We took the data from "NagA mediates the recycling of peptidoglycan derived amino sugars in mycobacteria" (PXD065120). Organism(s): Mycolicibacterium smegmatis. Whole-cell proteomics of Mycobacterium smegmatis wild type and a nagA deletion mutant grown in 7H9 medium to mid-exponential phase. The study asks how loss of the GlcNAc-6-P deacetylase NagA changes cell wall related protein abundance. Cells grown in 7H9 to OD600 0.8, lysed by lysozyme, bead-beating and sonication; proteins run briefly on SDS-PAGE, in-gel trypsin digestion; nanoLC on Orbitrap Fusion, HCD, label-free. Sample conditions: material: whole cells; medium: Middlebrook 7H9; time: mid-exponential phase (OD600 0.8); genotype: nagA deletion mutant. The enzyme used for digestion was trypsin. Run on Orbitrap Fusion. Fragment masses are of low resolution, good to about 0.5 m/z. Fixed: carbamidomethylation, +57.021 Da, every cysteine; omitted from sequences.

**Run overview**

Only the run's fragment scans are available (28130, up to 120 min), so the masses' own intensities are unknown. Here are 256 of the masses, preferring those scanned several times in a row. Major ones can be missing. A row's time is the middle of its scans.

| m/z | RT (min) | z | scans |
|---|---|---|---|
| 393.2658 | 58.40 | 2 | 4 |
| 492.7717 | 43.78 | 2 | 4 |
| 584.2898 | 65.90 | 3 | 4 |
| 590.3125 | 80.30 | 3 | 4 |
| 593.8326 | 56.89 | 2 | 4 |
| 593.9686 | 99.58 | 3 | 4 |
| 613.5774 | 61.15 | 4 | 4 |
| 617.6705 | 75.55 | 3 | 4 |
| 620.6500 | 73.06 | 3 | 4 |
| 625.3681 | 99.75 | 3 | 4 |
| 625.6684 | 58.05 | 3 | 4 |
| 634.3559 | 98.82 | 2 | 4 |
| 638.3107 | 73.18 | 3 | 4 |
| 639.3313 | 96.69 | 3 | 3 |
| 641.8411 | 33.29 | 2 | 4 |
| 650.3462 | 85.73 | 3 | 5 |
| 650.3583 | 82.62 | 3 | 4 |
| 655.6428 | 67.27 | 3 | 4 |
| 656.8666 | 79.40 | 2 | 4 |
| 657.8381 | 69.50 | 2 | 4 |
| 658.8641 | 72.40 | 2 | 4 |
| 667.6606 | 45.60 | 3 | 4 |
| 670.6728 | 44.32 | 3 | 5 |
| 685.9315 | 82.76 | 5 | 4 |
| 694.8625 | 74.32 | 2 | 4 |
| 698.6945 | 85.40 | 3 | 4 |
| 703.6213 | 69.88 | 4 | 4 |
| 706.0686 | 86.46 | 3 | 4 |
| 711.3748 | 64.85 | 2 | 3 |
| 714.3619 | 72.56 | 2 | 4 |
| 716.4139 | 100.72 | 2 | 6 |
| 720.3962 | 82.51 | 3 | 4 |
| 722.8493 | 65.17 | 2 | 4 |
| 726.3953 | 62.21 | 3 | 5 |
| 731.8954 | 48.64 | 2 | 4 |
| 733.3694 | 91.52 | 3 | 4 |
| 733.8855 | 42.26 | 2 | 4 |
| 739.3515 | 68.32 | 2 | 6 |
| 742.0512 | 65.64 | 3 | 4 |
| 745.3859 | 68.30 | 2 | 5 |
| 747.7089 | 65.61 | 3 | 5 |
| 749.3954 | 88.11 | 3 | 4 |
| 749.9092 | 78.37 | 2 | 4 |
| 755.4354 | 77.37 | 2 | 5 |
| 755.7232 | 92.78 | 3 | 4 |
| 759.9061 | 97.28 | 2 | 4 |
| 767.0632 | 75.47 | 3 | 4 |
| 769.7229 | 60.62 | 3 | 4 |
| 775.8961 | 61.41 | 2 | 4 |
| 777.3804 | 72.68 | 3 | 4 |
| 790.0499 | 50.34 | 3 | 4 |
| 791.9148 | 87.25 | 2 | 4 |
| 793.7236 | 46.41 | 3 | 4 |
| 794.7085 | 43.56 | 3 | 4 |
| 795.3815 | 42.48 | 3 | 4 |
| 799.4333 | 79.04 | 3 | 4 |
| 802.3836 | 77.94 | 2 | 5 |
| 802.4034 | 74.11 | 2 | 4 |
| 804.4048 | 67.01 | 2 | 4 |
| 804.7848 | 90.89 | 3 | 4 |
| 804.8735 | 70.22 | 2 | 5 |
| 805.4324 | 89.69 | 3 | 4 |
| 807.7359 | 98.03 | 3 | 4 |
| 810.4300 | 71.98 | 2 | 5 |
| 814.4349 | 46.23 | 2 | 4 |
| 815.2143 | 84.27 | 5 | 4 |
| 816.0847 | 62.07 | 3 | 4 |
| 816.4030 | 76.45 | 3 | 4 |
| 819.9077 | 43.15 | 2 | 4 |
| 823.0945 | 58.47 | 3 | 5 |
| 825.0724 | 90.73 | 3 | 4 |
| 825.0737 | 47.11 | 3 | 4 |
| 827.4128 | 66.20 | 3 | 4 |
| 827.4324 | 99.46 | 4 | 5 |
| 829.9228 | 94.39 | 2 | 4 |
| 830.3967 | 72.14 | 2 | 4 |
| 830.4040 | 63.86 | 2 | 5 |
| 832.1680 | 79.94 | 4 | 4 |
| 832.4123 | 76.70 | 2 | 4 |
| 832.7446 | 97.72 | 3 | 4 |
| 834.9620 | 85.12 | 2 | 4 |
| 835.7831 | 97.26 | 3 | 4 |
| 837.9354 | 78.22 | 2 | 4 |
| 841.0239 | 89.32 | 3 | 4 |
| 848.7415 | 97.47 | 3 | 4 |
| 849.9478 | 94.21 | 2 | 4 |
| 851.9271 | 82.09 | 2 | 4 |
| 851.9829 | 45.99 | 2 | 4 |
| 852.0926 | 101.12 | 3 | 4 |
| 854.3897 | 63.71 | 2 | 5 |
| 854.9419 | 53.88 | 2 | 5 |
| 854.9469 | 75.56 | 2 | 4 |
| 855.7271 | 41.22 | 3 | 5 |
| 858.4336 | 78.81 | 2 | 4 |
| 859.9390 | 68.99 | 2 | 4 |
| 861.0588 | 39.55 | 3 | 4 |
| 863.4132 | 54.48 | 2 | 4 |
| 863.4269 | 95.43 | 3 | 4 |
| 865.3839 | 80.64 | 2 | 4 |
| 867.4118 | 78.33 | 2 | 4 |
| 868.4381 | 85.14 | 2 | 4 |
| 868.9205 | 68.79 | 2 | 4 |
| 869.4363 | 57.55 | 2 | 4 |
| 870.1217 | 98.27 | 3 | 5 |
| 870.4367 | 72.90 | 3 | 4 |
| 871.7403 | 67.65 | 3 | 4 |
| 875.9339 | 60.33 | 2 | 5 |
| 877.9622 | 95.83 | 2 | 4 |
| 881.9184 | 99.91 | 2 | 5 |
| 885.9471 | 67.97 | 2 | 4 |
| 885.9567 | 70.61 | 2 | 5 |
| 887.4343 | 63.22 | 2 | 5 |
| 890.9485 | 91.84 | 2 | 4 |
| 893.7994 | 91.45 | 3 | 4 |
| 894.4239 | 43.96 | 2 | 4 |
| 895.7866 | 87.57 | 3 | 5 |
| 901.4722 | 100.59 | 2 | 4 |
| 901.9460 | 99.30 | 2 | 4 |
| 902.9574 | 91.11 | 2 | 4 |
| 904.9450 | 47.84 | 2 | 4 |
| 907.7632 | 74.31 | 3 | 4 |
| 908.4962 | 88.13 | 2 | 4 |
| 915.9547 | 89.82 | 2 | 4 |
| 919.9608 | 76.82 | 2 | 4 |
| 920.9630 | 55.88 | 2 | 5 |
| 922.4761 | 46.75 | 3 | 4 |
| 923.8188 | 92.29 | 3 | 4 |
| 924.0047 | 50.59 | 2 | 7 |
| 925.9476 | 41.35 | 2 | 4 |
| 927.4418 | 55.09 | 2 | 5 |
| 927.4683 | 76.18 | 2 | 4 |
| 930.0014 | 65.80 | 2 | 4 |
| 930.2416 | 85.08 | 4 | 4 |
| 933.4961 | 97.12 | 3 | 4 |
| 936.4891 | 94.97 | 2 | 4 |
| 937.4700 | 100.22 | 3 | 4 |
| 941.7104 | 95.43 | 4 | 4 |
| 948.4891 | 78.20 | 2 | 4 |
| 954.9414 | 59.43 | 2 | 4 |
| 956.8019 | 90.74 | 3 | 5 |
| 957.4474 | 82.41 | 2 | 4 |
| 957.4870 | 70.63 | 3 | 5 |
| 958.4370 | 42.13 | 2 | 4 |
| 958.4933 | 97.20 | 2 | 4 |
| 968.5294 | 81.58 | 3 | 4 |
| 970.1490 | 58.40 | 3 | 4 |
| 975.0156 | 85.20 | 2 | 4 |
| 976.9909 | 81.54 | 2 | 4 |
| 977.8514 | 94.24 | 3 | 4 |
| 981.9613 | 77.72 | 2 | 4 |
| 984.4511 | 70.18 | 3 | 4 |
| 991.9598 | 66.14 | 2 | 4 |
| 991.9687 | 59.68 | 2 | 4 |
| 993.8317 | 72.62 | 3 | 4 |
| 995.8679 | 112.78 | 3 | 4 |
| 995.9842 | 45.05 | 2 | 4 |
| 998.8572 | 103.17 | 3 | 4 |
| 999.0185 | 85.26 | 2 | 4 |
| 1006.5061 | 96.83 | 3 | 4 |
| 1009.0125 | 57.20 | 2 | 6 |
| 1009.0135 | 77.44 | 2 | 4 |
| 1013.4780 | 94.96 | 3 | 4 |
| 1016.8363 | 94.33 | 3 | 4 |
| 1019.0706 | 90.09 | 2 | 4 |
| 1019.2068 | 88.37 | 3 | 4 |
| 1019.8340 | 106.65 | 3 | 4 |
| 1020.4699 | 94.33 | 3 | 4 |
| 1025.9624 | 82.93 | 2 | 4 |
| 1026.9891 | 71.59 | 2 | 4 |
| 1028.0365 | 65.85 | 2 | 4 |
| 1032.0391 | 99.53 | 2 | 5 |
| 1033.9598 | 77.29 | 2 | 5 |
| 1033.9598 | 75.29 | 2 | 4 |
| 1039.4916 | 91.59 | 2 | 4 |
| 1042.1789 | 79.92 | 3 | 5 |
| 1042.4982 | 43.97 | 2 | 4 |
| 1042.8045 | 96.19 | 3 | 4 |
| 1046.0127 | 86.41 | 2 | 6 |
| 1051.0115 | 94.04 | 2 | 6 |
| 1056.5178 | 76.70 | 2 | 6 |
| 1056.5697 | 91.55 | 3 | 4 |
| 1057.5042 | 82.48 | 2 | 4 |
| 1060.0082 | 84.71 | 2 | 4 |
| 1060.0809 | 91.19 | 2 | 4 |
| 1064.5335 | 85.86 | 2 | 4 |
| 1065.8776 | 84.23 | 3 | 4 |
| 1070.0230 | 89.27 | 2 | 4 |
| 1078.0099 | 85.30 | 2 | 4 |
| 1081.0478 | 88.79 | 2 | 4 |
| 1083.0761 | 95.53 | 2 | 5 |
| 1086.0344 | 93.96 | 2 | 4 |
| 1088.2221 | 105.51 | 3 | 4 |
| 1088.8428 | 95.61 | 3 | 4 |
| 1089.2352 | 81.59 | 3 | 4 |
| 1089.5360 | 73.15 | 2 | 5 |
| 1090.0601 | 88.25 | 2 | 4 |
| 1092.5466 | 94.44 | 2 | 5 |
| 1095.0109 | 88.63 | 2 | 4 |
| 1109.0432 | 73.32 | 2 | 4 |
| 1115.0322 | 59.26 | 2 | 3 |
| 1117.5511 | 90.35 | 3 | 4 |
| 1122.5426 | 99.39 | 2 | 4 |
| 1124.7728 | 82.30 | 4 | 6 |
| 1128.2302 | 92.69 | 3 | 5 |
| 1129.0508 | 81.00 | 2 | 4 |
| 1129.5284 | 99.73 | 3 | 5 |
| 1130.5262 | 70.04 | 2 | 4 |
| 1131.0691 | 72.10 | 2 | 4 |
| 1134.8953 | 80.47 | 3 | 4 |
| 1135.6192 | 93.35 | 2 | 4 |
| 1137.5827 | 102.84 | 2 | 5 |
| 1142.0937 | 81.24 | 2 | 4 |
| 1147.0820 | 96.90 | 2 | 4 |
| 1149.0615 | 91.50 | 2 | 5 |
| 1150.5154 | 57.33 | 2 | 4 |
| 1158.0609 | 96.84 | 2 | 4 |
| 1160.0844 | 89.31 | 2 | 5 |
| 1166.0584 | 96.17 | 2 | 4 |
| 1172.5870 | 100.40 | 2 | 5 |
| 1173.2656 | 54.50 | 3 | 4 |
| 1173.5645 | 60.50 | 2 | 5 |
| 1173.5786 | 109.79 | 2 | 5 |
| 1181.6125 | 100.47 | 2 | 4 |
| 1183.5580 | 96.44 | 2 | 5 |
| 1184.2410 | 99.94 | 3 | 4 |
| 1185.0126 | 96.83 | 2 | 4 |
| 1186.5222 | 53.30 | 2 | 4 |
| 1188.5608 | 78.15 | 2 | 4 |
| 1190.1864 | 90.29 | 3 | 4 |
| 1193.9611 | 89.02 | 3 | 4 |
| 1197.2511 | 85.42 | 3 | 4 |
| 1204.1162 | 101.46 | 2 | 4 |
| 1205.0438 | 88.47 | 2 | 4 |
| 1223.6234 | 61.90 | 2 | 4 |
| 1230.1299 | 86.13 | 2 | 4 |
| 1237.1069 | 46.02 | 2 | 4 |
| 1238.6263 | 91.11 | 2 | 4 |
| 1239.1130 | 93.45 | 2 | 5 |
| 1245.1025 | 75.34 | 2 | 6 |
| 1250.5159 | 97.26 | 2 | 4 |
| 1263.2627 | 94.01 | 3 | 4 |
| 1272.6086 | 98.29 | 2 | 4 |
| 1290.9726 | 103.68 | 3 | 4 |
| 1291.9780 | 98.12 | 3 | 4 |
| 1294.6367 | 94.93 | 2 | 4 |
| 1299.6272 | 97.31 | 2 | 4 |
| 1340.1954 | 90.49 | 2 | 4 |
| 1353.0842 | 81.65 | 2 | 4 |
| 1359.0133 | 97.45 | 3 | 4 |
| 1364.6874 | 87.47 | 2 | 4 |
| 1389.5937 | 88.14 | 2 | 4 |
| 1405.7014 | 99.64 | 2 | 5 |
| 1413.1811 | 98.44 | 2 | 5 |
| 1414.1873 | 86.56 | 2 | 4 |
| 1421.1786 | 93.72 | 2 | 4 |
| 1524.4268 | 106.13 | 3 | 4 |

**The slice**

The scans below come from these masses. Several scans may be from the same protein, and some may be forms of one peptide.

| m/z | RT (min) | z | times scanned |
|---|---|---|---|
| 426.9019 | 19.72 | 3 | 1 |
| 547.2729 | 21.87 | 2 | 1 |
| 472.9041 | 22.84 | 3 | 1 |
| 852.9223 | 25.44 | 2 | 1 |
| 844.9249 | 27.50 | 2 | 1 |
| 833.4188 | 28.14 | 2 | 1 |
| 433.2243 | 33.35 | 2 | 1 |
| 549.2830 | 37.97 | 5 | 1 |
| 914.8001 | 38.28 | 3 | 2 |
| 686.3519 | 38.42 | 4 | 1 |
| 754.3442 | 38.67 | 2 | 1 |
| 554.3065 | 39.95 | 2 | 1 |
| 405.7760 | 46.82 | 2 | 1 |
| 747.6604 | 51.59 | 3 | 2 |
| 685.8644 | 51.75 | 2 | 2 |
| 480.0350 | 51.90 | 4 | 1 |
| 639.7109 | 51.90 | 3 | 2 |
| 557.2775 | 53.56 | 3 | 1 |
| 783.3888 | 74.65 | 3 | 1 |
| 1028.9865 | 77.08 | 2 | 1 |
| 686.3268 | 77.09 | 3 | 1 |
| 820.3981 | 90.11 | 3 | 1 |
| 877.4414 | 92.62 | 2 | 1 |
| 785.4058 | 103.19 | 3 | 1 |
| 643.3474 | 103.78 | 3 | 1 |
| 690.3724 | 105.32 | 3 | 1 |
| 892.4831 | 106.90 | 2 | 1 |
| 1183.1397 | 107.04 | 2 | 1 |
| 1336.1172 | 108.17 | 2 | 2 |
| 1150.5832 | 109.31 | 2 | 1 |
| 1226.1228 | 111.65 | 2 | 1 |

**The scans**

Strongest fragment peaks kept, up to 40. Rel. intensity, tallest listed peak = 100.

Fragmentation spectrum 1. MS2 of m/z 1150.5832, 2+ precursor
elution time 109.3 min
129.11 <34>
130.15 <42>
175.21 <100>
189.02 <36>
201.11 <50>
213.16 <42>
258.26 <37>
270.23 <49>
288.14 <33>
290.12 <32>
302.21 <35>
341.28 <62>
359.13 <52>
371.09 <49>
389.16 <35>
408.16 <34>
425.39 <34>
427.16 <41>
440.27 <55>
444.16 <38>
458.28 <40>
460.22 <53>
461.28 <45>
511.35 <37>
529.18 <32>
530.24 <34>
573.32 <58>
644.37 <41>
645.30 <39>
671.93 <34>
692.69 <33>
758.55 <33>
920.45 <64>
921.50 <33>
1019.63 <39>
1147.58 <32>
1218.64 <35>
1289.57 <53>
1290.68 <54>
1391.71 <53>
Fragment assignments: 175.21 y(1) | 290.12 y(2) | 460.22 y(4) | 573.32 y(5) | 644.37 y(6) | 920.45 y(8) | 1019.63 y(9) | 1147.58 y(10) | 1218.64 y(11) | 1289.57 y(12) | 189.02 b(2) | 302.21 b(3) | 389.16 b(4) | 371.09 b(4)-H2O | 921.50 y(8) isotope | 1290.68 y(12) isotope
Peptide: MGISTVASYTAAQVFEAIGLDR (99%)
Source protein: Ferredoxin-dependent glutamate synthase 1 (MSMEG_3225, A0QXA1)

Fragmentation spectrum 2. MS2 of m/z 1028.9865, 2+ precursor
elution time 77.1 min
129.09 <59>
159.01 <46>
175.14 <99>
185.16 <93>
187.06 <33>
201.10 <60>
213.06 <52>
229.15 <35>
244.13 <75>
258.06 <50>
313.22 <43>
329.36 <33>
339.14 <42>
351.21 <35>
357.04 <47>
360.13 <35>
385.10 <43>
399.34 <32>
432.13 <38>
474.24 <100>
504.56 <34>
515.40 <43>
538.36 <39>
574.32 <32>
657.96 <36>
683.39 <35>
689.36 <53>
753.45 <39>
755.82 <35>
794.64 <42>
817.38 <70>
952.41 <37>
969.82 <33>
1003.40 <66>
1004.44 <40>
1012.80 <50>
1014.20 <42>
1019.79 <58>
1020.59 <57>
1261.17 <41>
Fragment assignments: 175.14 y(1) | 474.24 y(4) | 817.38 y(8) | 1003.40 y(9) | 244.13 b(3) | 339.14 b(4)-H2O | 129.09 a(2) | 1019.79 p-H2O²⁺ | 159.01 immonium W | 1004.44 y(9) isotope
Peptide: GVSLIGEFNHWGGNDAPMR (90%)
Source protein: 1,4-alpha-glucan branching enzyme GlgB (glgB, A0R1Y4)

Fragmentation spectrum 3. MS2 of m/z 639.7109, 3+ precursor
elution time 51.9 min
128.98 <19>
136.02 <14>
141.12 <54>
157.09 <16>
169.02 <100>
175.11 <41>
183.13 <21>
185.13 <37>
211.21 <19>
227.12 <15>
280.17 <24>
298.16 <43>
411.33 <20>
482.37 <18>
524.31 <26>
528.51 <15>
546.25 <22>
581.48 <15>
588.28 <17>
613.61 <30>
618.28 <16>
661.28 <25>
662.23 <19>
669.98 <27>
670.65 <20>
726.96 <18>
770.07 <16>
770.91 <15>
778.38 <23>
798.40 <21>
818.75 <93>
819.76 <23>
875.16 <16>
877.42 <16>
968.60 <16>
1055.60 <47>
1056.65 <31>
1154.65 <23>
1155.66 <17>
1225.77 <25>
Fragment assignments: 175.11 y(1) | 524.31 y(4) | 661.28 y(5) | 798.40 y(6) | 968.60 y(8) | 1055.60 y(9) | 528.51 y(9)²⁺ | 1154.65 y(10) | 1225.77 y(11) | 613.61 y(11)²⁺ | 669.98 y(12)²⁺ | 770.07 y(14)²⁺ | 818.75 y(15)²⁺ | 546.25 y(15)³⁺ | 875.16 y(16)²⁺ | 169.02 b(2) | 157.09 y(1)-H2O | 141.12 a(2) | 1056.65 y(9) isotope | 1155.66 y(10) isotope
Peptide: APIPSLLAVSAVHHHLVR (99%)
Source protein: Ferredoxin-dependent glutamate synthase 1 (MSMEG_3225, A0QXA1)

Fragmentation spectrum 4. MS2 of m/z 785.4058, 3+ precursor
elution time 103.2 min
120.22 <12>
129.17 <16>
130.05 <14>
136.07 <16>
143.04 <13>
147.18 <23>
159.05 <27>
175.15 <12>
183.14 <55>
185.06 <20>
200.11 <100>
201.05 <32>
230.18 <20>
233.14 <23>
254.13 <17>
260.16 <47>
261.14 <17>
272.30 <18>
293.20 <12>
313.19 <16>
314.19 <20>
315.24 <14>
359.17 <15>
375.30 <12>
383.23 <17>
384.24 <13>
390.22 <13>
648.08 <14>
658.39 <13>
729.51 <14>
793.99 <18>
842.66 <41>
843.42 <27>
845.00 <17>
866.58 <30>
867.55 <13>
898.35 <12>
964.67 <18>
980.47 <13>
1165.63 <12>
Fragment assignments: 147.18 y(1) | 260.16 y(2) | 375.30 y(3) | 658.39 y(6) | 729.51 y(7) | 866.58 y(8) | 1165.63 y(10) | 648.08 y(11)²⁺ | 793.99 y(13)²⁺ | 842.66 y(14)²⁺ | 200.11 b(2) | 313.19 b(3) | 129.17 y(1)-H2O | 183.14 b(2)-NH3 | 383.23 b(4)-NH3 | 136.07 immonium Y | 159.05 immonium W | 867.55 y(8) isotope
Peptide: AQLSAAEPYEEWLHAGLLDLK (99%)
Source protein: Ferredoxin-dependent glutamate synthase 1 (MSMEG_3225, A0QXA1)

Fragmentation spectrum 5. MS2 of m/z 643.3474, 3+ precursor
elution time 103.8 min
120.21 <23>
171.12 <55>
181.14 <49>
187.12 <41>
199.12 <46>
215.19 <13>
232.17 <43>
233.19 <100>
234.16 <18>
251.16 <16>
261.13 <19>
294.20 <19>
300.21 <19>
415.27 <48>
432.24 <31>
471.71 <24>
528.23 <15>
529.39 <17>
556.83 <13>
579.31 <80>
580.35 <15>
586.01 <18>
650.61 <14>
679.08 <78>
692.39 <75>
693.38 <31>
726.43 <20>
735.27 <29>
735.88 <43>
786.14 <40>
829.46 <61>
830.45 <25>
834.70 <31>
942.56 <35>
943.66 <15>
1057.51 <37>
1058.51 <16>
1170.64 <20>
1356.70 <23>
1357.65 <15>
Fragment assignments: 232.17 y(2) | 181.14 y(3)²⁺ | 432.24 y(4) | 579.31 y(5) | 692.39 y(6) | 829.46 y(7) | 942.56 y(8) | 471.71 y(8)²⁺ | 1057.51 y(9) | 529.39 y(9)²⁺ | 1170.64 y(10) | 586.01 y(10)²⁺ | 650.61 y(11)²⁺ | 1356.70 y(12) | 679.08 y(12)²⁺ | 735.88 y(13)²⁺ | 786.14 y(14)²⁺ | 834.70 y(15)²⁺ | 556.83 y(15)³⁺ | 261.13 b(2) | 215.19 y(2)-NH3 | 726.43 y(13)-H2O²⁺ | 233.19 a(2) | 580.35 y(5) isotope | 693.38 y(6) isotope | 830.45 y(7) isotope | 943.66 y(8) isotope | 1058.51 y(9) isotope | 1357.65 y(12) isotope
Peptide: FLPTLGELDLHLFAEGR (99%)
Source protein: 1,4-alpha-glucan branching enzyme GlgB (glgB, A0R1Y4)

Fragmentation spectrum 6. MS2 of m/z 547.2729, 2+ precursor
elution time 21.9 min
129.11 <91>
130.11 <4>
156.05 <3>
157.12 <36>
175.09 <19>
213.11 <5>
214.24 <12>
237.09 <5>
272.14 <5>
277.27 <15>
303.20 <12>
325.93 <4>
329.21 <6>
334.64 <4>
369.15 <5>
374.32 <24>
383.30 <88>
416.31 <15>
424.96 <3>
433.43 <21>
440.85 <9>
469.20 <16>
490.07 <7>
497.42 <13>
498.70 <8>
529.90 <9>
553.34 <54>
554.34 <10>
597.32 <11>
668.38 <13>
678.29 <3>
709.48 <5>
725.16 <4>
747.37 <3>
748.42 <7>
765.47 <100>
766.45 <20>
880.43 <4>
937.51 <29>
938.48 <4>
Fragment assignments: 175.09 y(1) | 303.20 y(2) | 416.31 y(3) | 553.34 y(4) | 668.38 y(5) | 334.64 y(5)²⁺ | 765.47 y(6) | 383.30 y(6)²⁺ | 880.43 y(7) | 440.85 y(7)²⁺ | 937.51 y(8) | 469.20 y(8)²⁺ | 157.12 b(2) | 214.24 b(3) | 329.21 b(4) | 678.29 b(7) | 747.37 y(6)-H2O | 748.42 y(6)-NH3 | 374.32 y(6)-H2O²⁺ | 129.11 a(2) | 554.34 y(4) isotope | 766.45 y(6) isotope | 938.48 y(8) isotope
Peptide: GVGDPDHLQR (99%)
Source protein: Histidine triad (HIT) protein (MSMEI_2858, I7G0X1)

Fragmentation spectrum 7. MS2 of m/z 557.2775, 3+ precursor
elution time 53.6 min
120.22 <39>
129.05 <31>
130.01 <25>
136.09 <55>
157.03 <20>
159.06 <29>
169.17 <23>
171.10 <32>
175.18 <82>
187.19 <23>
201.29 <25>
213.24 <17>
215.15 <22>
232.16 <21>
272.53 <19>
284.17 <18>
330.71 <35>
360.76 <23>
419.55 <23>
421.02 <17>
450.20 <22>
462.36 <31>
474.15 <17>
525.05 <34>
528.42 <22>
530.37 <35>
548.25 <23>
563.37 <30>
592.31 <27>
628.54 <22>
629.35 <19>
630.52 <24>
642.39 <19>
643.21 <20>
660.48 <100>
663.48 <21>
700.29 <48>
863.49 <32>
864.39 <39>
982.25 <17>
Fragment assignments: 175.18 y(1) | 462.36 y(4) | 563.37 y(5) | 660.48 y(6) | 330.71 y(6)²⁺ | 201.29 b(2) | 700.29 b(6) | 863.49 b(7) | 642.39 y(6)-H2O | 120.22 immonium F | 136.09 immonium Y
Peptide: AEREDVYFPTLSSR (99%)
Source protein: Ferredoxin-dependent glutamate synthase 1 (MSMEG_3225, A0QXA1)

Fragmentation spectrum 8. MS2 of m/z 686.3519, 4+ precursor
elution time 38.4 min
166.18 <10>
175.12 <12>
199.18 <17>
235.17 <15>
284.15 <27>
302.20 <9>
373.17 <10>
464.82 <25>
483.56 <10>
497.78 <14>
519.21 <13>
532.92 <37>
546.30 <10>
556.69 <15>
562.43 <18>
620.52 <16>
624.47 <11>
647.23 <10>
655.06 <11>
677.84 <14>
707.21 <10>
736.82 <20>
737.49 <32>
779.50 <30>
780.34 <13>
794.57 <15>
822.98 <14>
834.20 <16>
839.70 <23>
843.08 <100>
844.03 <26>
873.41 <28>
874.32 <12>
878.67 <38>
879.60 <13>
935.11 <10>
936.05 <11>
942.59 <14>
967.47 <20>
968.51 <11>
Fragment assignments: 175.12 y(1) | 779.50 y(7) | 942.59 y(8) | 546.30 y(15)³⁺ | 839.70 y(23)³⁺ | 873.41 b(8) | 647.23 b(12)²⁺ | 199.18 a(2) | 780.34 y(7) isotope | 874.32 b(8) isotope
Peptide: LLAGEHHDPHSVLGAHEYPGHTVIR (90%)
Source protein: 1,4-alpha-glucan branching enzyme GlgB (glgB, A0R1Y4)

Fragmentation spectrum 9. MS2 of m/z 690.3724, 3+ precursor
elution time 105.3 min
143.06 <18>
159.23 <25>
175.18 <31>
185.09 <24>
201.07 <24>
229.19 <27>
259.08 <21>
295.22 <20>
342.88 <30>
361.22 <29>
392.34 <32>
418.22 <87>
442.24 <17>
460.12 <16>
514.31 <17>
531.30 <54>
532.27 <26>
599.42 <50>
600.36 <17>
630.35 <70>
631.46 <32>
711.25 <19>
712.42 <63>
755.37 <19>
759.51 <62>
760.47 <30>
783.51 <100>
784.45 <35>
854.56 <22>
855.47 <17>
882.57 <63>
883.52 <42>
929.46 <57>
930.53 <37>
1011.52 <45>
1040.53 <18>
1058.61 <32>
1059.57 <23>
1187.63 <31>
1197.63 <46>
Fragment assignments: 175.18 y(1) | 361.22 y(2) | 418.22 y(3) | 531.30 y(4) | 630.35 y(5) | 759.51 y(6) | 929.46 y(8) | 1058.61 y(9) | 1187.63 y(10) | 712.42 b(6) | 783.51 b(7) | 392.34 b(7)²⁺ | 882.57 b(8) | 442.24 b(8)²⁺ | 1011.52 b(9) | 1197.63 b(11) | 514.31 y(4)-NH3 | 1040.53 y(9)-H2O | 755.37 a(7) | 599.42 b(11)²⁺ or b(5) | 854.56 a(8) or y(7)-H2O | 159.23 immonium W | 532.27 y(4) isotope | 631.46 y(5) isotope | 760.47 y(6) isotope | 784.45 b(7) isotope | 883.52 b(8) isotope | 930.53 y(8) isotope | 1059.57 y(9) isotope
Peptide: ERIEAIAVEEGLEVLGWR (99%)
Source protein: Ferredoxin-dependent glutamate synthase 1 (MSMEG_3225, A0QXA1)

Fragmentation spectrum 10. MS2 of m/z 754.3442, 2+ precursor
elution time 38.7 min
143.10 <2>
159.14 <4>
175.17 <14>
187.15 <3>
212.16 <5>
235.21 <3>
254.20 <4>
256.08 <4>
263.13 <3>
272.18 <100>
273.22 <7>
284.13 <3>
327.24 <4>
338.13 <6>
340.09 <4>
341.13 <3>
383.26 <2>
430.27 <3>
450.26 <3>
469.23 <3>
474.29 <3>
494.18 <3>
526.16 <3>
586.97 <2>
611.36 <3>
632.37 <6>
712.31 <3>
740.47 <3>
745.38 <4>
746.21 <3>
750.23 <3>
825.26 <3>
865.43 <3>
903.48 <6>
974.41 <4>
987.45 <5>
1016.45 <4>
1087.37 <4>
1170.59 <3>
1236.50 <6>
Fragment assignments: 175.17 y(1) | 272.18 y(2) | 611.36 y(5) | 903.48 y(7) | 263.13 b(2) | 1236.50 b(11) | 254.20 y(2)-H2O | 1170.59 y(10)-H2O | 235.21 a(2) | 745.38 p-H2O²⁺
Peptide: FDGTALYEHSDPR (99%)
Source protein: 1,4-alpha-glucan branching enzyme GlgB (glgB, A0R1Y4)

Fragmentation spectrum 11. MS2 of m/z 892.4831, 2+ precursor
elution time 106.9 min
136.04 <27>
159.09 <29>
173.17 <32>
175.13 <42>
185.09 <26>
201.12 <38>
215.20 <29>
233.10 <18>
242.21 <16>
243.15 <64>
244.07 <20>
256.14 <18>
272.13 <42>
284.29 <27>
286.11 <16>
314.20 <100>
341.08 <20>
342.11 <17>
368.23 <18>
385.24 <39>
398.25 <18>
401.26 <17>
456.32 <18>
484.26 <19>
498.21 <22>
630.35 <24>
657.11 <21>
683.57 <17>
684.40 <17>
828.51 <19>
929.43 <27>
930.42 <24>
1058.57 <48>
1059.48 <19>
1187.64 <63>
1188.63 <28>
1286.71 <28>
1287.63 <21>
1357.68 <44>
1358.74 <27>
Relative to scan 9, this peptide measures about 285.14 Da lighter. Shared peaks include scan 9's y(1), y(5), y(8), y(9) and y(10). Moved by the same mass: scan 9's b(7) to 498.21 (b(5) here).
Fragment assignments: 175.13 y(1) | 630.35 y(5) | 929.43 y(8) | 1058.57 y(9) | 1187.64 y(10) | 1286.71 y(11) | 1357.68 y(12) | 243.15 b(2) | 314.20 b(3) | 498.21 b(5) | 401.26 y(3)-NH3 | 456.32 y(8)-H2O²⁺ | 215.20 a(2) | 286.11 a(3) | 159.09 immonium W | 1059.48 y(9) isotope | 1188.63 y(10) isotope | 1287.63 y(11) isotope | 1358.74 y(12) isotope
Peptide: IEAIAVEEGLEVLGWR (99%)
Source protein: Ferredoxin-dependent glutamate synthase 1 (MSMEG_3225, A0QXA1)

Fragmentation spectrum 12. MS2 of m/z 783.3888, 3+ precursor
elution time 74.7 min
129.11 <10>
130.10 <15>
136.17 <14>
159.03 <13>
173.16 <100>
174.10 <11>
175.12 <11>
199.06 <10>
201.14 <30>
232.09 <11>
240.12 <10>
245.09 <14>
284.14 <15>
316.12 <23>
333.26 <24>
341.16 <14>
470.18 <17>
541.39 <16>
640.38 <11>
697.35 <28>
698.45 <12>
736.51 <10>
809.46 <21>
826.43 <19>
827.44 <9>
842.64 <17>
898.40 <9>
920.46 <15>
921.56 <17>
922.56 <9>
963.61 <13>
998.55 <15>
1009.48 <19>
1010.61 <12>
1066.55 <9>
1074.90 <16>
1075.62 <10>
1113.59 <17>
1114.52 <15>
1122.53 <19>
Fragment assignments: 333.26 y(2) | 470.18 y(3) | 541.39 y(4) | 640.38 y(5) | 697.35 y(6) | 826.43 y(7) | 998.55 y(9) | 1113.59 y(10) | 1074.90 y(20)²⁺ | 201.14 b(2) | 316.12 b(3) | 1009.48 b(10) | 1122.53 b(11) | 129.11 y(1)-H2O | 130.10 y(1)-NH3 | 173.16 a(2) | 809.46 b(8) or y(7)-NH3 | 159.03 immonium W | 698.45 y(6) isotope | 827.44 y(7) isotope | 1010.61 b(10) isotope
Peptide: SIDEAVGHAELLDTAEGVAHWK (99%)
Source protein: Ferredoxin-dependent glutamate synthase 1 (MSMEG_3225, A0QXA1)

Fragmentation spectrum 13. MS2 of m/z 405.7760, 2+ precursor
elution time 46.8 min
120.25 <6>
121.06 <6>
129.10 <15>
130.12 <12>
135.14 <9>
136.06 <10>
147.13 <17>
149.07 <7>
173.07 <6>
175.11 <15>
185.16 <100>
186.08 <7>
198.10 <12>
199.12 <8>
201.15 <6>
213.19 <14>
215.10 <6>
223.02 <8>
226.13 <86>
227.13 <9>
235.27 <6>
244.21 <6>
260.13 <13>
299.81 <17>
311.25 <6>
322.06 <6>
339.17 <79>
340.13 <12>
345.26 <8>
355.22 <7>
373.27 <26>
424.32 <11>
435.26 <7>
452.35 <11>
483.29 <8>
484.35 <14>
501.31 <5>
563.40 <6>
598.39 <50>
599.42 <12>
Fragment assignments: 147.13 y(1) | 260.13 y(2) | 373.27 y(3) | 501.31 y(4) | 598.39 y(5) | 299.81 y(5)²⁺ | 213.19 b(2) | 129.10 y(1)-H2O | 355.22 y(3)-H2O | 483.29 y(4)-H2O | 484.35 y(4)-NH3 | 185.16 a(2) | 599.42 y(5) isotope
Peptide: VIPQLLK (99%)
Source protein: Histidine triad (HIT) protein (MSMEI_2858, I7G0X1)

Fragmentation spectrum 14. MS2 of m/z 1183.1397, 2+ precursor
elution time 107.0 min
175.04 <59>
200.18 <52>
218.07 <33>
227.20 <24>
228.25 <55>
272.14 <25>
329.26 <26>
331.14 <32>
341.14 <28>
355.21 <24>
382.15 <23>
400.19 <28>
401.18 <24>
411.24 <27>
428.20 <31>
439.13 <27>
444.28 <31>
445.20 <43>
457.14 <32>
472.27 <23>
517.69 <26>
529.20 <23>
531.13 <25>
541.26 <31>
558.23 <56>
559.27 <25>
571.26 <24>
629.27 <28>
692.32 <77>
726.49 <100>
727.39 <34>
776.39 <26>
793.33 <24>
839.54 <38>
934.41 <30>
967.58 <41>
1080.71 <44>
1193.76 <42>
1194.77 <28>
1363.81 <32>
Fragment assignments: 175.04 y(1) | 629.27 y(5) | 726.49 y(6) | 839.54 y(7) | 967.58 y(8) | 1080.71 y(9) | 1193.76 y(10) | 1363.81 y(12) | 200.18 b(3) | 457.14 b(6) | 439.13 b(6)-H2O | 727.39 y(6) isotope | 1194.77 y(10) isotope
Peptide: GAAGAEASSGDGAGILIQLPVELLR (90%)
Source protein: Ferredoxin-dependent glutamate synthase 1 (MSMEG_3225, A0QXA1)

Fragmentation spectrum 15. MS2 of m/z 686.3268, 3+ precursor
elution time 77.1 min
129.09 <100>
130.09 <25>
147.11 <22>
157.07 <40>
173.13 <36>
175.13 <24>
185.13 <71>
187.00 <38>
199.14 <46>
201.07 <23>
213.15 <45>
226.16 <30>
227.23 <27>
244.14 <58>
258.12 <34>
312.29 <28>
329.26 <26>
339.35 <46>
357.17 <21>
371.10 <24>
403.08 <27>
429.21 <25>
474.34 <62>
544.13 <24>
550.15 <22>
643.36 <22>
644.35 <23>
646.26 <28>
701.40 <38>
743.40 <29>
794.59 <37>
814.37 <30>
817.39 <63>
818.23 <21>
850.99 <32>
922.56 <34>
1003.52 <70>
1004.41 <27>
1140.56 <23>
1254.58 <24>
The same neutral mass as scan 2, at another charge and at about the same time. The peaks in common include scan 2's b(3), y(1), y(4), y(8) and y(9).
Fragment assignments: 175.13 y(1) | 403.08 y(3) | 474.34 y(4) | 817.39 y(8) | 1003.52 y(9) | 1140.56 y(10) | 1254.58 y(11) | 701.40 y(12)²⁺ | 794.59 y(14)²⁺ | 850.99 y(15)²⁺ | 157.07 b(2) | 244.14 b(3) | 357.17 b(4) | 743.40 y(7)-NH3 | 226.16 b(3)-H2O | 129.09 a(2) | 818.23 y(8) isotope | 1004.41 y(9) isotope
Peptide: GVSLIGEFNHWGGNDAPMR (99%)
Source protein: 1,4-alpha-glucan branching enzyme GlgB (glgB, A0R1Y4)

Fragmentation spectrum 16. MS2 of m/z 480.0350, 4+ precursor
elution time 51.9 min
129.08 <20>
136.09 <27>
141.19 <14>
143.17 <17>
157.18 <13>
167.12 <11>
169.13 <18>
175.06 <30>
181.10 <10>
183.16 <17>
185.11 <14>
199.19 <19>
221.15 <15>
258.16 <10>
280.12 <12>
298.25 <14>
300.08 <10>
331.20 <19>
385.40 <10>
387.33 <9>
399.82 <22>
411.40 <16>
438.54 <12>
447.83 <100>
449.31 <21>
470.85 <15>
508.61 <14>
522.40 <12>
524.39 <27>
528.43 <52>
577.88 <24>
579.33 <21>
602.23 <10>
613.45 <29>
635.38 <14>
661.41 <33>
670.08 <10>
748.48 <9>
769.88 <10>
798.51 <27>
Same neutral mass as scan 3, in a different charge state and at about the same time. Recurring here: scan 3's y(1), y(4), y(5), y(6), y(9)²⁺, y(11)²⁺, y(12)²⁺ and y(14)²⁺.
Fragment assignments: 175.06 y(1) | 387.33 y(3) | 524.39 y(4) | 661.41 y(5) | 331.20 y(5)²⁺ | 798.51 y(6) | 399.82 y(6)²⁺ | 528.43 y(9)²⁺ | 577.88 y(10)²⁺ | 613.45 y(11)²⁺ | 670.08 y(12)²⁺ | 769.88 y(14)²⁺ | 169.13 b(2) | 579.33 b(6) | 157.18 y(1)-H2O | 141.19 a(2) | 449.31 y(7)²⁺ or b(5)-NH3
Peptide: APIPSLLAVSAVHHHLVR (99%)
Source protein: Ferredoxin-dependent glutamate synthase 1 (MSMEG_3225, A0QXA1)

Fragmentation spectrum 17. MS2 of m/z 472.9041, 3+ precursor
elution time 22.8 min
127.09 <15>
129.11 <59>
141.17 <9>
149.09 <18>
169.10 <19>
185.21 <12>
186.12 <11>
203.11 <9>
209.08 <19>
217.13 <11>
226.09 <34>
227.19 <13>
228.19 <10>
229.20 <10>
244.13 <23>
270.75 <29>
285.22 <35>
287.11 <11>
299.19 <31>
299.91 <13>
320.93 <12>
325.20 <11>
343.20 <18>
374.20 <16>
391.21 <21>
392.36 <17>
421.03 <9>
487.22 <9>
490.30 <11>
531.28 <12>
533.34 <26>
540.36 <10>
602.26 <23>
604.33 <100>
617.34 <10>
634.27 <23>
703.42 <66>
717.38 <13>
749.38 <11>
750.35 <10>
Fragment assignments: 391.21 y(3) | 490.30 y(4) | 634.27 y(6) | 749.38 y(7) | 540.36 b(4) | 270.75 b(4)²⁺ | 299.19 b(5)²⁺ | 421.03 b(8)²⁺ | 374.20 y(3)-NH3 | 287.11 b(2)-NH3
Peptide: FRVHGADGSVTDR (99%)
Source protein: 1,4-alpha-glucan branching enzyme GlgB (glgB, A0R1Y4)

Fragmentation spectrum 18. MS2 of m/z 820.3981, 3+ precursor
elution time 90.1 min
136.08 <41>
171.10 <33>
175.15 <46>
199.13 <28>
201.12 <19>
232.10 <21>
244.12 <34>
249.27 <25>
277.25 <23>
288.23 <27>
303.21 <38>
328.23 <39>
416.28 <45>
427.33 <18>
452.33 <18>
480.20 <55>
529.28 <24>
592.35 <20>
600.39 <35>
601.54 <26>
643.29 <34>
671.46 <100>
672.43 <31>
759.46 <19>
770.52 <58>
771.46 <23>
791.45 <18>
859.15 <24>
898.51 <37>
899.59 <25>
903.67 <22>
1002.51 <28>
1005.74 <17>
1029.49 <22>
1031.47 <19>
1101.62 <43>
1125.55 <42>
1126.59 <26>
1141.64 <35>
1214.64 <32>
Fragment assignments: 175.15 y(1) | 232.10 y(2) | 303.21 y(3) | 416.28 y(4) | 529.28 y(5) | 600.39 y(6) | 671.46 y(7) | 770.52 y(8) | 898.51 y(9) | 1141.64 y(11) | 480.20 b(5) | 643.29 b(6) | 1031.47 b(10) | 452.33 a(5) | 136.08 immonium Y | 672.43 y(7) isotope | 771.46 y(8) isotope | 899.59 y(9) isotope
Peptide: HGDAVYSEDGSTVDQQVAALLAGR (99%)
Source protein: CinA-like protein (cinA, A0QY28)

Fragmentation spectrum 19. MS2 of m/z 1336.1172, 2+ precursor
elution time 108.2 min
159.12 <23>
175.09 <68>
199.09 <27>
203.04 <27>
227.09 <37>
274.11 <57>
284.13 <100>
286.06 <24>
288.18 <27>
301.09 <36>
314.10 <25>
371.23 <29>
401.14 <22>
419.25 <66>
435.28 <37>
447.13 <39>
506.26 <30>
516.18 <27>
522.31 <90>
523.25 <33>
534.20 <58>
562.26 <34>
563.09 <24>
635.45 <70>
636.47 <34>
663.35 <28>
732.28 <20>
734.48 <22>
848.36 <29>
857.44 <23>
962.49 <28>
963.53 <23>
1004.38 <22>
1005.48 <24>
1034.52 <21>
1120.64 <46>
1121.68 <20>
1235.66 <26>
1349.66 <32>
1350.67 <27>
Fragment assignments: 175.09 y(1) | 288.18 y(2) | 435.28 y(3) | 522.31 y(4) | 635.45 y(5) | 734.48 y(6) | 848.36 y(7) | 962.49 y(8) | 1120.64 y(10) | 1235.66 y(11) | 1349.66 y(12) | 401.14 b(4) | 199.09 b(2)-H2O | 286.06 b(3)-H2O | 732.28 b(7)-H2O | 1005.48 b(9)-H2O | 159.12 immonium W | 523.25 y(4) isotope | 636.47 y(5) isotope | 1121.68 y(10) isotope | 1350.67 y(12) isotope
Peptide: DTSPEGYSWIDANDSANNVLSFLR (99%)
Source protein: 1,4-alpha-glucan branching enzyme GlgB (glgB, A0R1Y4)

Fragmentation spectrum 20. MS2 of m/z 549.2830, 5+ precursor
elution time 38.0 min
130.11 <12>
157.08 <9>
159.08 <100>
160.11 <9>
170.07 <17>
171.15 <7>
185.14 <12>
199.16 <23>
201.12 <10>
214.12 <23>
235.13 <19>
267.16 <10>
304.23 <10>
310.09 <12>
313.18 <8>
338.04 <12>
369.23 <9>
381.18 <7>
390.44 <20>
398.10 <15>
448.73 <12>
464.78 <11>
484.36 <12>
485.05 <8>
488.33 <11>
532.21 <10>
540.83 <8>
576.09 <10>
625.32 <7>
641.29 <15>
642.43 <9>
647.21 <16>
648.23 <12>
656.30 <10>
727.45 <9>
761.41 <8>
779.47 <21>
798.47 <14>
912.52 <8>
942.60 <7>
Same neutral mass as scan 8, at another charge and at about the same time. The peaks in common include scan 8's b(12)²⁺, y(7) and y(8).
Fragment assignments: 488.33 y(4) | 625.32 y(5) | 313.18 y(5)²⁺ | 779.47 y(7) | 390.44 y(7)²⁺ | 942.60 y(8) | 484.36 b(5) | 647.21 b(12)²⁺ | 157.08 y(1)-H2O | 369.23 y(3)-H2O | 761.41 y(7)-H2O | 199.16 a(2)
Peptide: LLAGEHHDPHSVLGAHEYPGHTVIR (90%)
Source protein: 1,4-alpha-glucan branching enzyme GlgB (glgB, A0R1Y4)

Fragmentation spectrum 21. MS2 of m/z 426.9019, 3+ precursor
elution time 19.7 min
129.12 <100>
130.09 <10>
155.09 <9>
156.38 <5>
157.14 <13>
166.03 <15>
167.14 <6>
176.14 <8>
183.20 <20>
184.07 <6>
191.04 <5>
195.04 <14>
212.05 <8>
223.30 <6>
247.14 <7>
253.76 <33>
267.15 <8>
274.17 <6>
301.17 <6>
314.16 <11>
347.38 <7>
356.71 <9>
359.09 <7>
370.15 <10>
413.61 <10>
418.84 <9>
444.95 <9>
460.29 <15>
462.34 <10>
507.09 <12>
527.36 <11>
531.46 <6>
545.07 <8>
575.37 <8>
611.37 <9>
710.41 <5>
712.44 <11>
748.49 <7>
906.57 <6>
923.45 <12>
Fragment assignments: 274.17 y(2) | 460.29 y(4) | 575.37 y(5) | 712.44 y(6) | 356.71 y(6)²⁺ | 413.61 y(7)²⁺ | 923.45 y(8) | 462.34 y(8)²⁺ | 611.37 y(11)²⁺ | 157.14 b(2) | 906.57 b(9) | 444.95 b(9)-H2O²⁺ | 129.12 a(2)
Peptide: GVAKPNHDSVVR (99%)
Source protein: Ferredoxin-dependent glutamate synthase 1 (MSMEG_3225, A0QXA1)

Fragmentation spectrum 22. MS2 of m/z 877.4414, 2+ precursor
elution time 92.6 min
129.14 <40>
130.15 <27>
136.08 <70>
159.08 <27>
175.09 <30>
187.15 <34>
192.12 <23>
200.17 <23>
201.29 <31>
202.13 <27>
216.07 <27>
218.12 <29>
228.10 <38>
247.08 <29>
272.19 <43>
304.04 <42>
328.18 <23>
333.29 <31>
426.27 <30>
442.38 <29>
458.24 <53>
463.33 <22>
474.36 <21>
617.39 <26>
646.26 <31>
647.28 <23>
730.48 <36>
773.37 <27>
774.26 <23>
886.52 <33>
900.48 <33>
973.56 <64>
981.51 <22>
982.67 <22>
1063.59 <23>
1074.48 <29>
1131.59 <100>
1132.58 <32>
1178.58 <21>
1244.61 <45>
Fragment assignments: 175.09 y(1) | 272.19 y(2) | 458.24 y(3) | 773.37 y(6) | 886.52 y(7) | 973.56 y(8) | 1074.48 y(9) | 1131.59 y(10) | 1244.61 y(11) | 981.51 b(10) | 247.08 b(2)-H2O | 304.04 b(3)-H2O | 159.08 immonium W | 1132.58 y(10) isotope
Peptide: YTGSTLGTSLLSDWPR (99%)
Source protein: Ferredoxin-dependent glutamate synthase 1 (MSMEG_3225, A0QXA1)

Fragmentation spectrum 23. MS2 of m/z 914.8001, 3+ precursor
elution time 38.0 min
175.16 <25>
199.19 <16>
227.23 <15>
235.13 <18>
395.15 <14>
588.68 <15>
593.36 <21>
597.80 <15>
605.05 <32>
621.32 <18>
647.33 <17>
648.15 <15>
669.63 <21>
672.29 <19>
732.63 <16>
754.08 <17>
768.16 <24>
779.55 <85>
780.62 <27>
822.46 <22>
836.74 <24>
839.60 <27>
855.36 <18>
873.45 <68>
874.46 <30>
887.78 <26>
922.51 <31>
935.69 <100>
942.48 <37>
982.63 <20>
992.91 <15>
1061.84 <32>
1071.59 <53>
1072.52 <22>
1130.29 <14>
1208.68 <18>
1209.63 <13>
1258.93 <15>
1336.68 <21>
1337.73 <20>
Same neutral mass as scan 8, in a different charge state and at about the same time. The peaks in common include scan 8's b(8), b(12)²⁺, y(1), y(7), y(8) and y(23)³⁺.
Fragment assignments: 175.16 y(1) | 779.55 y(7) | 942.48 y(8) | 1071.59 y(9) | 1208.68 y(10) | 605.05 y(10)²⁺ | 1336.68 y(12) | 935.69 y(17)²⁺ | 992.91 y(18)²⁺ | 1061.84 y(19)²⁺ | 1130.29 y(20)²⁺ | 754.08 y(20)³⁺ | 1258.93 y(23)²⁺ | 839.60 y(23)³⁺ | 227.23 b(2) | 621.32 b(6) | 873.45 b(8) | 597.80 b(11)²⁺ | 647.33 b(12)²⁺ | 732.63 b(14)²⁺ | 768.16 b(15)²⁺ | 836.74 b(16)²⁺ | 982.63 b(18)²⁺ | 855.36 b(8)-H2O | 199.19 a(2) | 593.36 a(6) | 780.62 y(7) isotope | 874.46 b(8) isotope | 1072.52 y(9) isotope | 1209.63 y(10) isotope | 1337.73 y(12) isotope
Peptide: LLAGEHHDPHSVLGAHEYPGHTVIR (99%)
Source protein: 1,4-alpha-glucan branching enzyme GlgB (glgB, A0R1Y4)

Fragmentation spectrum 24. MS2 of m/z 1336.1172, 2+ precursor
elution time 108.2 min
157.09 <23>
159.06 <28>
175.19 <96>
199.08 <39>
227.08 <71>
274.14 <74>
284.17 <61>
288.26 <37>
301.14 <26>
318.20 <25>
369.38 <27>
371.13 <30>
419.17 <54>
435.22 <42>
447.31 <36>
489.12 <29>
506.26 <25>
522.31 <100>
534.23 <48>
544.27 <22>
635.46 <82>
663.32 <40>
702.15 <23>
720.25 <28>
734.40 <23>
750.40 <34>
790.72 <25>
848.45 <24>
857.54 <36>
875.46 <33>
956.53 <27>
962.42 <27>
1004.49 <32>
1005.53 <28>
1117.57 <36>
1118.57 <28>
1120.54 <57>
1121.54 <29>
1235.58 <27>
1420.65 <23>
The same precursor as scan 19 and at about the same time. Recurring here: scan 19's y(3), y(4), y(5), y(6), y(7), y(8), y(10) and y(11).
Fragment assignments: 175.19 y(1) | 288.26 y(2) | 435.22 y(3) | 522.31 y(4) | 635.46 y(5) | 734.40 y(6) | 848.45 y(7) | 962.42 y(8) | 1120.54 y(10) | 1235.58 y(11) | 1420.65 y(13) | 750.40 b(7) | 157.09 y(1)-H2O | 702.15 y(13)-H2O²⁺ | 199.08 b(2)-H2O | 159.06 immonium W | 1121.54 y(10) isotope
Peptide: DTSPEGYSWIDANDSANNVLSFLR (99%)
Source protein: 1,4-alpha-glucan branching enzyme GlgB (glgB, A0R1Y4)

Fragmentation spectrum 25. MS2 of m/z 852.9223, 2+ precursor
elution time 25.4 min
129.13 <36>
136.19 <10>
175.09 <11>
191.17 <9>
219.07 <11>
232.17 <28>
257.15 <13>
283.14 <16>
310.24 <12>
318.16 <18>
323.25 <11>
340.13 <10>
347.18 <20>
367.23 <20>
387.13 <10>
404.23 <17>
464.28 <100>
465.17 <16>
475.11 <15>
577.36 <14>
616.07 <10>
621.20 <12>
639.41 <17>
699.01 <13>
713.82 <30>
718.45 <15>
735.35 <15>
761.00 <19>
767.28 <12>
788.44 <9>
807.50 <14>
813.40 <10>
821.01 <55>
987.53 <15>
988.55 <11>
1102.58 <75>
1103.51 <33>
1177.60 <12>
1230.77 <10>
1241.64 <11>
Fragment assignments: 310.24 y(2) | 367.23 y(3) | 464.28 y(4) | 577.36 y(5) | 1102.58 y(11) | 1230.77 y(12) | 616.07 y(12)²⁺ | 219.07 b(2) | 347.18 b(3) | 404.23 b(4) | 1241.64 b(13) | 129.13 y(1)-H2O | 987.53 y(10)-H2O | 387.13 b(4)-NH3 | 191.17 a(2) | 475.11 b(5) or y(9)²⁺ | 136.19 immonium Y | 465.17 y(4) isotope | 988.55 y(10)-H2O isotope | 1103.51 y(11) isotope
Peptide: M(ox)AQGAKPGEGGQLPGYK (99%)
Source protein: Ferredoxin-dependent glutamate synthase 1 (MSMEG_3225, A0QXA1)

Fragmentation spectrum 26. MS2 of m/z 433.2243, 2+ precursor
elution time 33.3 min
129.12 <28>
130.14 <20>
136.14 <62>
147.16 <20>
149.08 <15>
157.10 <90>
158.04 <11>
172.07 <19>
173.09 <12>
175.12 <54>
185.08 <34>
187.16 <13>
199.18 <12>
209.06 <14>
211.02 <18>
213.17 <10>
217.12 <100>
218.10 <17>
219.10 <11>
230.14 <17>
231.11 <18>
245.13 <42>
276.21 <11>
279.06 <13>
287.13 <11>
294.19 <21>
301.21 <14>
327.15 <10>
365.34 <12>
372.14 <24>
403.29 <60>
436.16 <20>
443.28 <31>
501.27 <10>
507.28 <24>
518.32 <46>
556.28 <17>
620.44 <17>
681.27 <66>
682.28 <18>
Fragment assignments: 175.12 y(1) | 403.29 y(3) | 518.32 y(4) | 681.27 y(5) | 185.08 b(2) | 287.13 y(2)-NH3 | 501.27 y(4)-NH3 | 157.10 a(2) | 136.14 immonium Y | 682.28 y(5) isotope
Peptide: ALYDVER (99%)
Source protein: Ferredoxin-dependent glutamate synthase 1 (MSMEG_3225, A0QXA1)

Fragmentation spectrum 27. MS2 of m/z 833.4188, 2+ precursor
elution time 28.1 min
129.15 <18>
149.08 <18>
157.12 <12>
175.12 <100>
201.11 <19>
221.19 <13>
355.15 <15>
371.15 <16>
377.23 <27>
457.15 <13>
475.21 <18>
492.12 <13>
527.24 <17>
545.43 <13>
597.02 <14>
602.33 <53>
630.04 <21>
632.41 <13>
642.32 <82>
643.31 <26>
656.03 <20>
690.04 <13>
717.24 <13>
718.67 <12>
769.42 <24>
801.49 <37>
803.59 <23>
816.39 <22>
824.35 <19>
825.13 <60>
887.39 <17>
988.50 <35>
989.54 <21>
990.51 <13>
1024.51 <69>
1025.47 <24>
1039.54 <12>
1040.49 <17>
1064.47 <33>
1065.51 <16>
Fragment assignments: 175.12 y(1) | 602.33 y(5) | 717.24 y(6) | 887.39 y(8) | 1024.51 y(9) | 527.24 b(4) | 642.32 b(5) | 475.21 b(8)²⁺ | 1064.47 b(9) | 597.02 b(10)²⁺ | 632.41 b(11)²⁺ | 157.12 y(1)-H2O | 457.15 y(4)-NH3 | 371.15 a(3) | 824.35 p-H2O²⁺ | 643.31 b(5) isotope | 1025.47 y(9) isotope | 1065.51 b(9) isotope
Peptide: LREQDHGLDQALDR (99%)
Source protein: Ferredoxin-dependent glutamate synthase 1 (MSMEG_3225, A0QXA1)

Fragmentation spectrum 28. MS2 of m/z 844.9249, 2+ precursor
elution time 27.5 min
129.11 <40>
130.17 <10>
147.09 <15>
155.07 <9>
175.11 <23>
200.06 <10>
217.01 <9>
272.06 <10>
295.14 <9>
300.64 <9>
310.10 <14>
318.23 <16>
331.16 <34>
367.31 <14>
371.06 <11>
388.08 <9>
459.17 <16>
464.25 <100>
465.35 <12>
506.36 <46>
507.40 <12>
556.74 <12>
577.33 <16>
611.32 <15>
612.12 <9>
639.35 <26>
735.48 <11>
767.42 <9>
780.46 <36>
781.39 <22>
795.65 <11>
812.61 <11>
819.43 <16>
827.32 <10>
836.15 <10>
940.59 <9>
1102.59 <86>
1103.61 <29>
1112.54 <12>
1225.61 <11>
Relative to scan 25, the neutral mass is about 15.99 Da lighter. Shared peaks include scan 25's y(2), y(3), y(4), y(5) and y(11). Shifted by that mass: scan 25's b(3) to 331.16, b(4) to 388.08, b(13) to 1225.61.
Fragment assignments: 147.09 y(1) | 310.10 y(2) | 367.31 y(3) | 464.25 y(4) | 577.33 y(5) | 819.43 y(8) | 1102.59 y(11) | 331.16 b(3) | 388.08 b(4) | 459.17 b(5) | 1112.54 b(12) | 556.74 b(12)²⁺ | 1225.61 b(13) | 129.11 y(1)-H2O | 371.06 b(4)-NH3 | 175.11 a(2) | 836.15 p-H2O²⁺ | 465.35 y(4) isotope | 1103.61 y(11) isotope
Peptide: MAQGAKPGEGGQLPGYK (99%)
Source protein: Ferredoxin-dependent glutamate synthase 1 (MSMEG_3225, A0QXA1)

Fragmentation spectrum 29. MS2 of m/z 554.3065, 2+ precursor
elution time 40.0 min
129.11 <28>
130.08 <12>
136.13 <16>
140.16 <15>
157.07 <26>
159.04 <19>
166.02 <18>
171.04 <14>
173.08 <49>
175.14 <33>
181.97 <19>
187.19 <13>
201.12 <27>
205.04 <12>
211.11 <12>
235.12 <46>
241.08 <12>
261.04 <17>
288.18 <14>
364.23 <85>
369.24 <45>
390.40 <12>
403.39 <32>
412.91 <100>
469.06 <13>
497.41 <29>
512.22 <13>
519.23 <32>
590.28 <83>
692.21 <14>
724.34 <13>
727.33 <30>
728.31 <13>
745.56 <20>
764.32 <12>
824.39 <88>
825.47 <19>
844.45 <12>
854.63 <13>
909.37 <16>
Fragment assignments: 175.14 y(1) | 519.23 y(4) | 590.28 y(5) | 727.33 y(6) | 364.23 y(6)²⁺ | 824.39 y(7) | 412.91 y(7)²⁺ | 171.04 b(2) | 157.07 y(1)-H2O | 159.04 immonium W | 728.31 y(6) isotope | 825.47 y(7) isotope
Peptide: LGLPHAGTWR (99%)
Source protein: 1,4-alpha-glucan branching enzyme GlgB (glgB, A0R1Y4)

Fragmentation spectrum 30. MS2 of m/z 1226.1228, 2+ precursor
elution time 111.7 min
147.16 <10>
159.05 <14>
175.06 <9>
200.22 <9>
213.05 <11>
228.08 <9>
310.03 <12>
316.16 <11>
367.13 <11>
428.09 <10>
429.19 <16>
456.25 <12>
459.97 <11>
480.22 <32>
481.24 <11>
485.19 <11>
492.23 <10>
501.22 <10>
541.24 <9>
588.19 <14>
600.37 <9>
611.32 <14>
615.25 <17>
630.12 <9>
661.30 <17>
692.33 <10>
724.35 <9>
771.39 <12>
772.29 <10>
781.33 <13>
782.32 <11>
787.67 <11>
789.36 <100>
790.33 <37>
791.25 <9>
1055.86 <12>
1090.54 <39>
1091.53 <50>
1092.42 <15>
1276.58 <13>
Fragment assignments: 147.16 y(1) | 310.03 y(2) | 480.22 y(4) | 692.33 y(6) | 789.36 y(7) | 1090.54 y(10) | 1276.58 y(11) | 1091.53 y(19)²⁺ | 213.05 b(2) | 501.22 b(6) | 600.37 b(7) | 771.39 y(7)-H2O | 159.05 immonium W | 481.24 y(4) isotope | 790.33 y(7) isotope
Peptide: VLGSSGVWELFWPGFPPDGLYK (99%)
Source protein: 1,4-alpha-glucan branching enzyme GlgB (glgB, A0R1Y4)

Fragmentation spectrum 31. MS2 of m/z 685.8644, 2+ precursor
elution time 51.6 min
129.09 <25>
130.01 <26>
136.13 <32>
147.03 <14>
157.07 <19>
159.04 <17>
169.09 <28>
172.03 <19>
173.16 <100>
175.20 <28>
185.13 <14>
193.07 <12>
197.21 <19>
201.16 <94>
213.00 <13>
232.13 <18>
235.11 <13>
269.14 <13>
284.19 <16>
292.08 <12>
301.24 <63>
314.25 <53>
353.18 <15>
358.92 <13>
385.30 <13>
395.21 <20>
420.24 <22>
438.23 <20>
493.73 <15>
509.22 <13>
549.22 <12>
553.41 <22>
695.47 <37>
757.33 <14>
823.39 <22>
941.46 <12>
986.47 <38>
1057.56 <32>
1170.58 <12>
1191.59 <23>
Fragment assignments: 147.03 y(1) | 301.24 y(3) | 438.23 y(4) | 509.22 y(5) | 695.47 y(6) | 823.39 y(7) | 986.47 y(8) | 493.73 y(8)²⁺ | 1057.56 y(9) | 1170.58 y(10) | 201.16 b(2) | 314.25 b(3) | 385.30 b(4) | 129.09 y(1)-H2O | 284.19 y(3)-NH3 | 420.24 y(4)-H2O | 173.16 a(2) | 136.13 immonium Y | 159.04 immonium W
Peptide: SLLAYQWAHPGK (99%)
Source protein: 1,4-alpha-glucan branching enzyme GlgB (glgB, A0R1Y4)

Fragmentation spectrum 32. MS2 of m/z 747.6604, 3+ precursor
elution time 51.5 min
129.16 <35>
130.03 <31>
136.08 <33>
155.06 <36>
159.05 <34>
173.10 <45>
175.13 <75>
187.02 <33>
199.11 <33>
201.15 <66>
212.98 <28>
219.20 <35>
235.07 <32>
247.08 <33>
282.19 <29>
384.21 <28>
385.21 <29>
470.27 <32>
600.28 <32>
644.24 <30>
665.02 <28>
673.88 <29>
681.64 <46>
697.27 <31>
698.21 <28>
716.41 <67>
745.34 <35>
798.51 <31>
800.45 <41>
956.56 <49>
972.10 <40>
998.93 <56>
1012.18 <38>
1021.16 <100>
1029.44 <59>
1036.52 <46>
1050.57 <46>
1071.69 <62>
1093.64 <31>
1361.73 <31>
Fragment assignments: 175.13 y(1) | 282.19 y(4)²⁺ | 716.41 y(10)²⁺ | 956.56 y(14)²⁺ | 1021.16 y(15)²⁺ | 1071.69 y(16)²⁺ | 201.15 b(2) | 173.10 a(2) | 136.08 immonium Y | 159.05 immonium W
Peptide: VTESTYEWHDEDWMTRR (90%)
Source protein: 1,4-alpha-glucan branching enzyme GlgB (glgB, A0R1Y4)

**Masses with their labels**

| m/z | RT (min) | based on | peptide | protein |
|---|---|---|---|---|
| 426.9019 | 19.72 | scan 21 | GVAKPNHDSVVR | Ferredoxin-dependent glutamate synthase 1 (A0QXA1) |
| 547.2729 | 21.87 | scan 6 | GVGDPDHLQR | Histidine triad (HIT) protein (I7G0X1) |
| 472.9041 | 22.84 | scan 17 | FRVHGADGSVTDR | glgB |
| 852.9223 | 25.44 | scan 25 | M(ox)AQGAKPGEGGQLPGYK | Ferredoxin-dependent glutamate synthase 1 (A0QXA1) |
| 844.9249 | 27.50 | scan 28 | MAQGAKPGEGGQLPGYK | Ferredoxin-dependent glutamate synthase 1 (A0QXA1) |
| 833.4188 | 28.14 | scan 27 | LREQDHGLDQALDR | Ferredoxin-dependent glutamate synthase 1 (A0QXA1) |
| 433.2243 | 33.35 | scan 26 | ALYDVER | Ferredoxin-dependent glutamate synthase 1 (A0QXA1) |
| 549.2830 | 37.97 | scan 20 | LLAGEHHDPHSVLGAHEYPGHTVIR | glgB |
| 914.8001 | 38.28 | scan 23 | LLAGEHHDPHSVLGAHEYPGHTVIR | glgB |
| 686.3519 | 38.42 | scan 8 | LLAGEHHDPHSVLGAHEYPGHTVIR | glgB |
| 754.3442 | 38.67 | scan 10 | FDGTALYEHSDPR | glgB |
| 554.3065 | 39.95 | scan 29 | LGLPHAGTWR | glgB |
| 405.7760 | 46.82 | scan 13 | VIPQLLK | Histidine triad (HIT) protein (I7G0X1) |
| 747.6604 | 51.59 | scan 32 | VTESTYEWHDEDWMTRR | glgB |
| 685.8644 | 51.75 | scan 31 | SLLAYQWAHPGK | glgB |
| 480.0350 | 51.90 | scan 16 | APIPSLLAVSAVHHHLVR | Ferredoxin-dependent glutamate synthase 1 (A0QXA1) |
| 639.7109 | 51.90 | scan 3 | APIPSLLAVSAVHHHLVR | Ferredoxin-dependent glutamate synthase 1 (A0QXA1) |
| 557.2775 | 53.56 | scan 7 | AEREDVYFPTLSSR | Ferredoxin-dependent glutamate synthase 1 (A0QXA1) |
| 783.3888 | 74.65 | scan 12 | SIDEAVGHAELLDTAEGVAHWK | Ferredoxin-dependent glutamate synthase 1 (A0QXA1) |
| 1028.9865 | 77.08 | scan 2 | GVSLIGEFNHWGGNDAPMR | glgB |
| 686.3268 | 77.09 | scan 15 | GVSLIGEFNHWGGNDAPMR | glgB |
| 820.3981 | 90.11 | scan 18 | HGDAVYSEDGSTVDQQVAALLAGR | cinA |
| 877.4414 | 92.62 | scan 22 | YTGSTLGTSLLSDWPR | Ferredoxin-dependent glutamate synthase 1 (A0QXA1) |
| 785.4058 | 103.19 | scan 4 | AQLSAAEPYEEWLHAGLLDLK | Ferredoxin-dependent glutamate synthase 1 (A0QXA1) |
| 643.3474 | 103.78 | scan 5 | FLPTLGELDLHLFAEGR | glgB |
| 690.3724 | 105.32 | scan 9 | ERIEAIAVEEGLEVLGWR | Ferredoxin-dependent glutamate synthase 1 (A0QXA1) |
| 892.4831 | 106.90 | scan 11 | IEAIAVEEGLEVLGWR | Ferredoxin-dependent glutamate synthase 1 (A0QXA1) |
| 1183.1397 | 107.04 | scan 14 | GAAGAEASSGDGAGILIQLPVELLR | Ferredoxin-dependent glutamate synthase 1 (A0QXA1) |
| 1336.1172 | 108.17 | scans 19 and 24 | DTSPEGYSWIDANDSANNVLSFLR | glgB |
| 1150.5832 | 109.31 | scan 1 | MGISTVASYTAAQVFEAIGLDR | Ferredoxin-dependent glutamate synthase 1 (A0QXA1) |
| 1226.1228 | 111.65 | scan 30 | VLGSSGVWELFWPGFPPDGLYK | glgB |

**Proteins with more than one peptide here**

- Scans 1, 3, 4, 7, 9, 11, 12, 14, 16, 21, 22, 25, 26, 27 and 28: 13 peptides of Ferredoxin-dependent glutamate synthase 1 (MSMEG_3225, A0QXA1). These scans cover residues 53-77, 114-131, 184-197, 430-450, 456-467, 595-601, 640-657, 735-756, 960-976, 1185-1206, 1233-1246 and 1463-1478 of its 1518 residues.
- Scans 2, 5, 8, 10, 15, 17, 19, 20, 23, 24, 29, 30, 31 and 32: 10 peptides of 1,4-alpha-glucan branching enzyme GlgB (glgB, A0R1Y4). These scans cover residues 23-47, 111-127, 163-216, 234-250, 362-374, 563-574, 630-653 and 677-686 of its 736 residues.
- Scans 6 and 13: 2 peptides of Histidine triad (HIT) protein (MSMEI_2858, I7G0X1). These scans cover residues 13-22 and 169-175 of its 205 residues.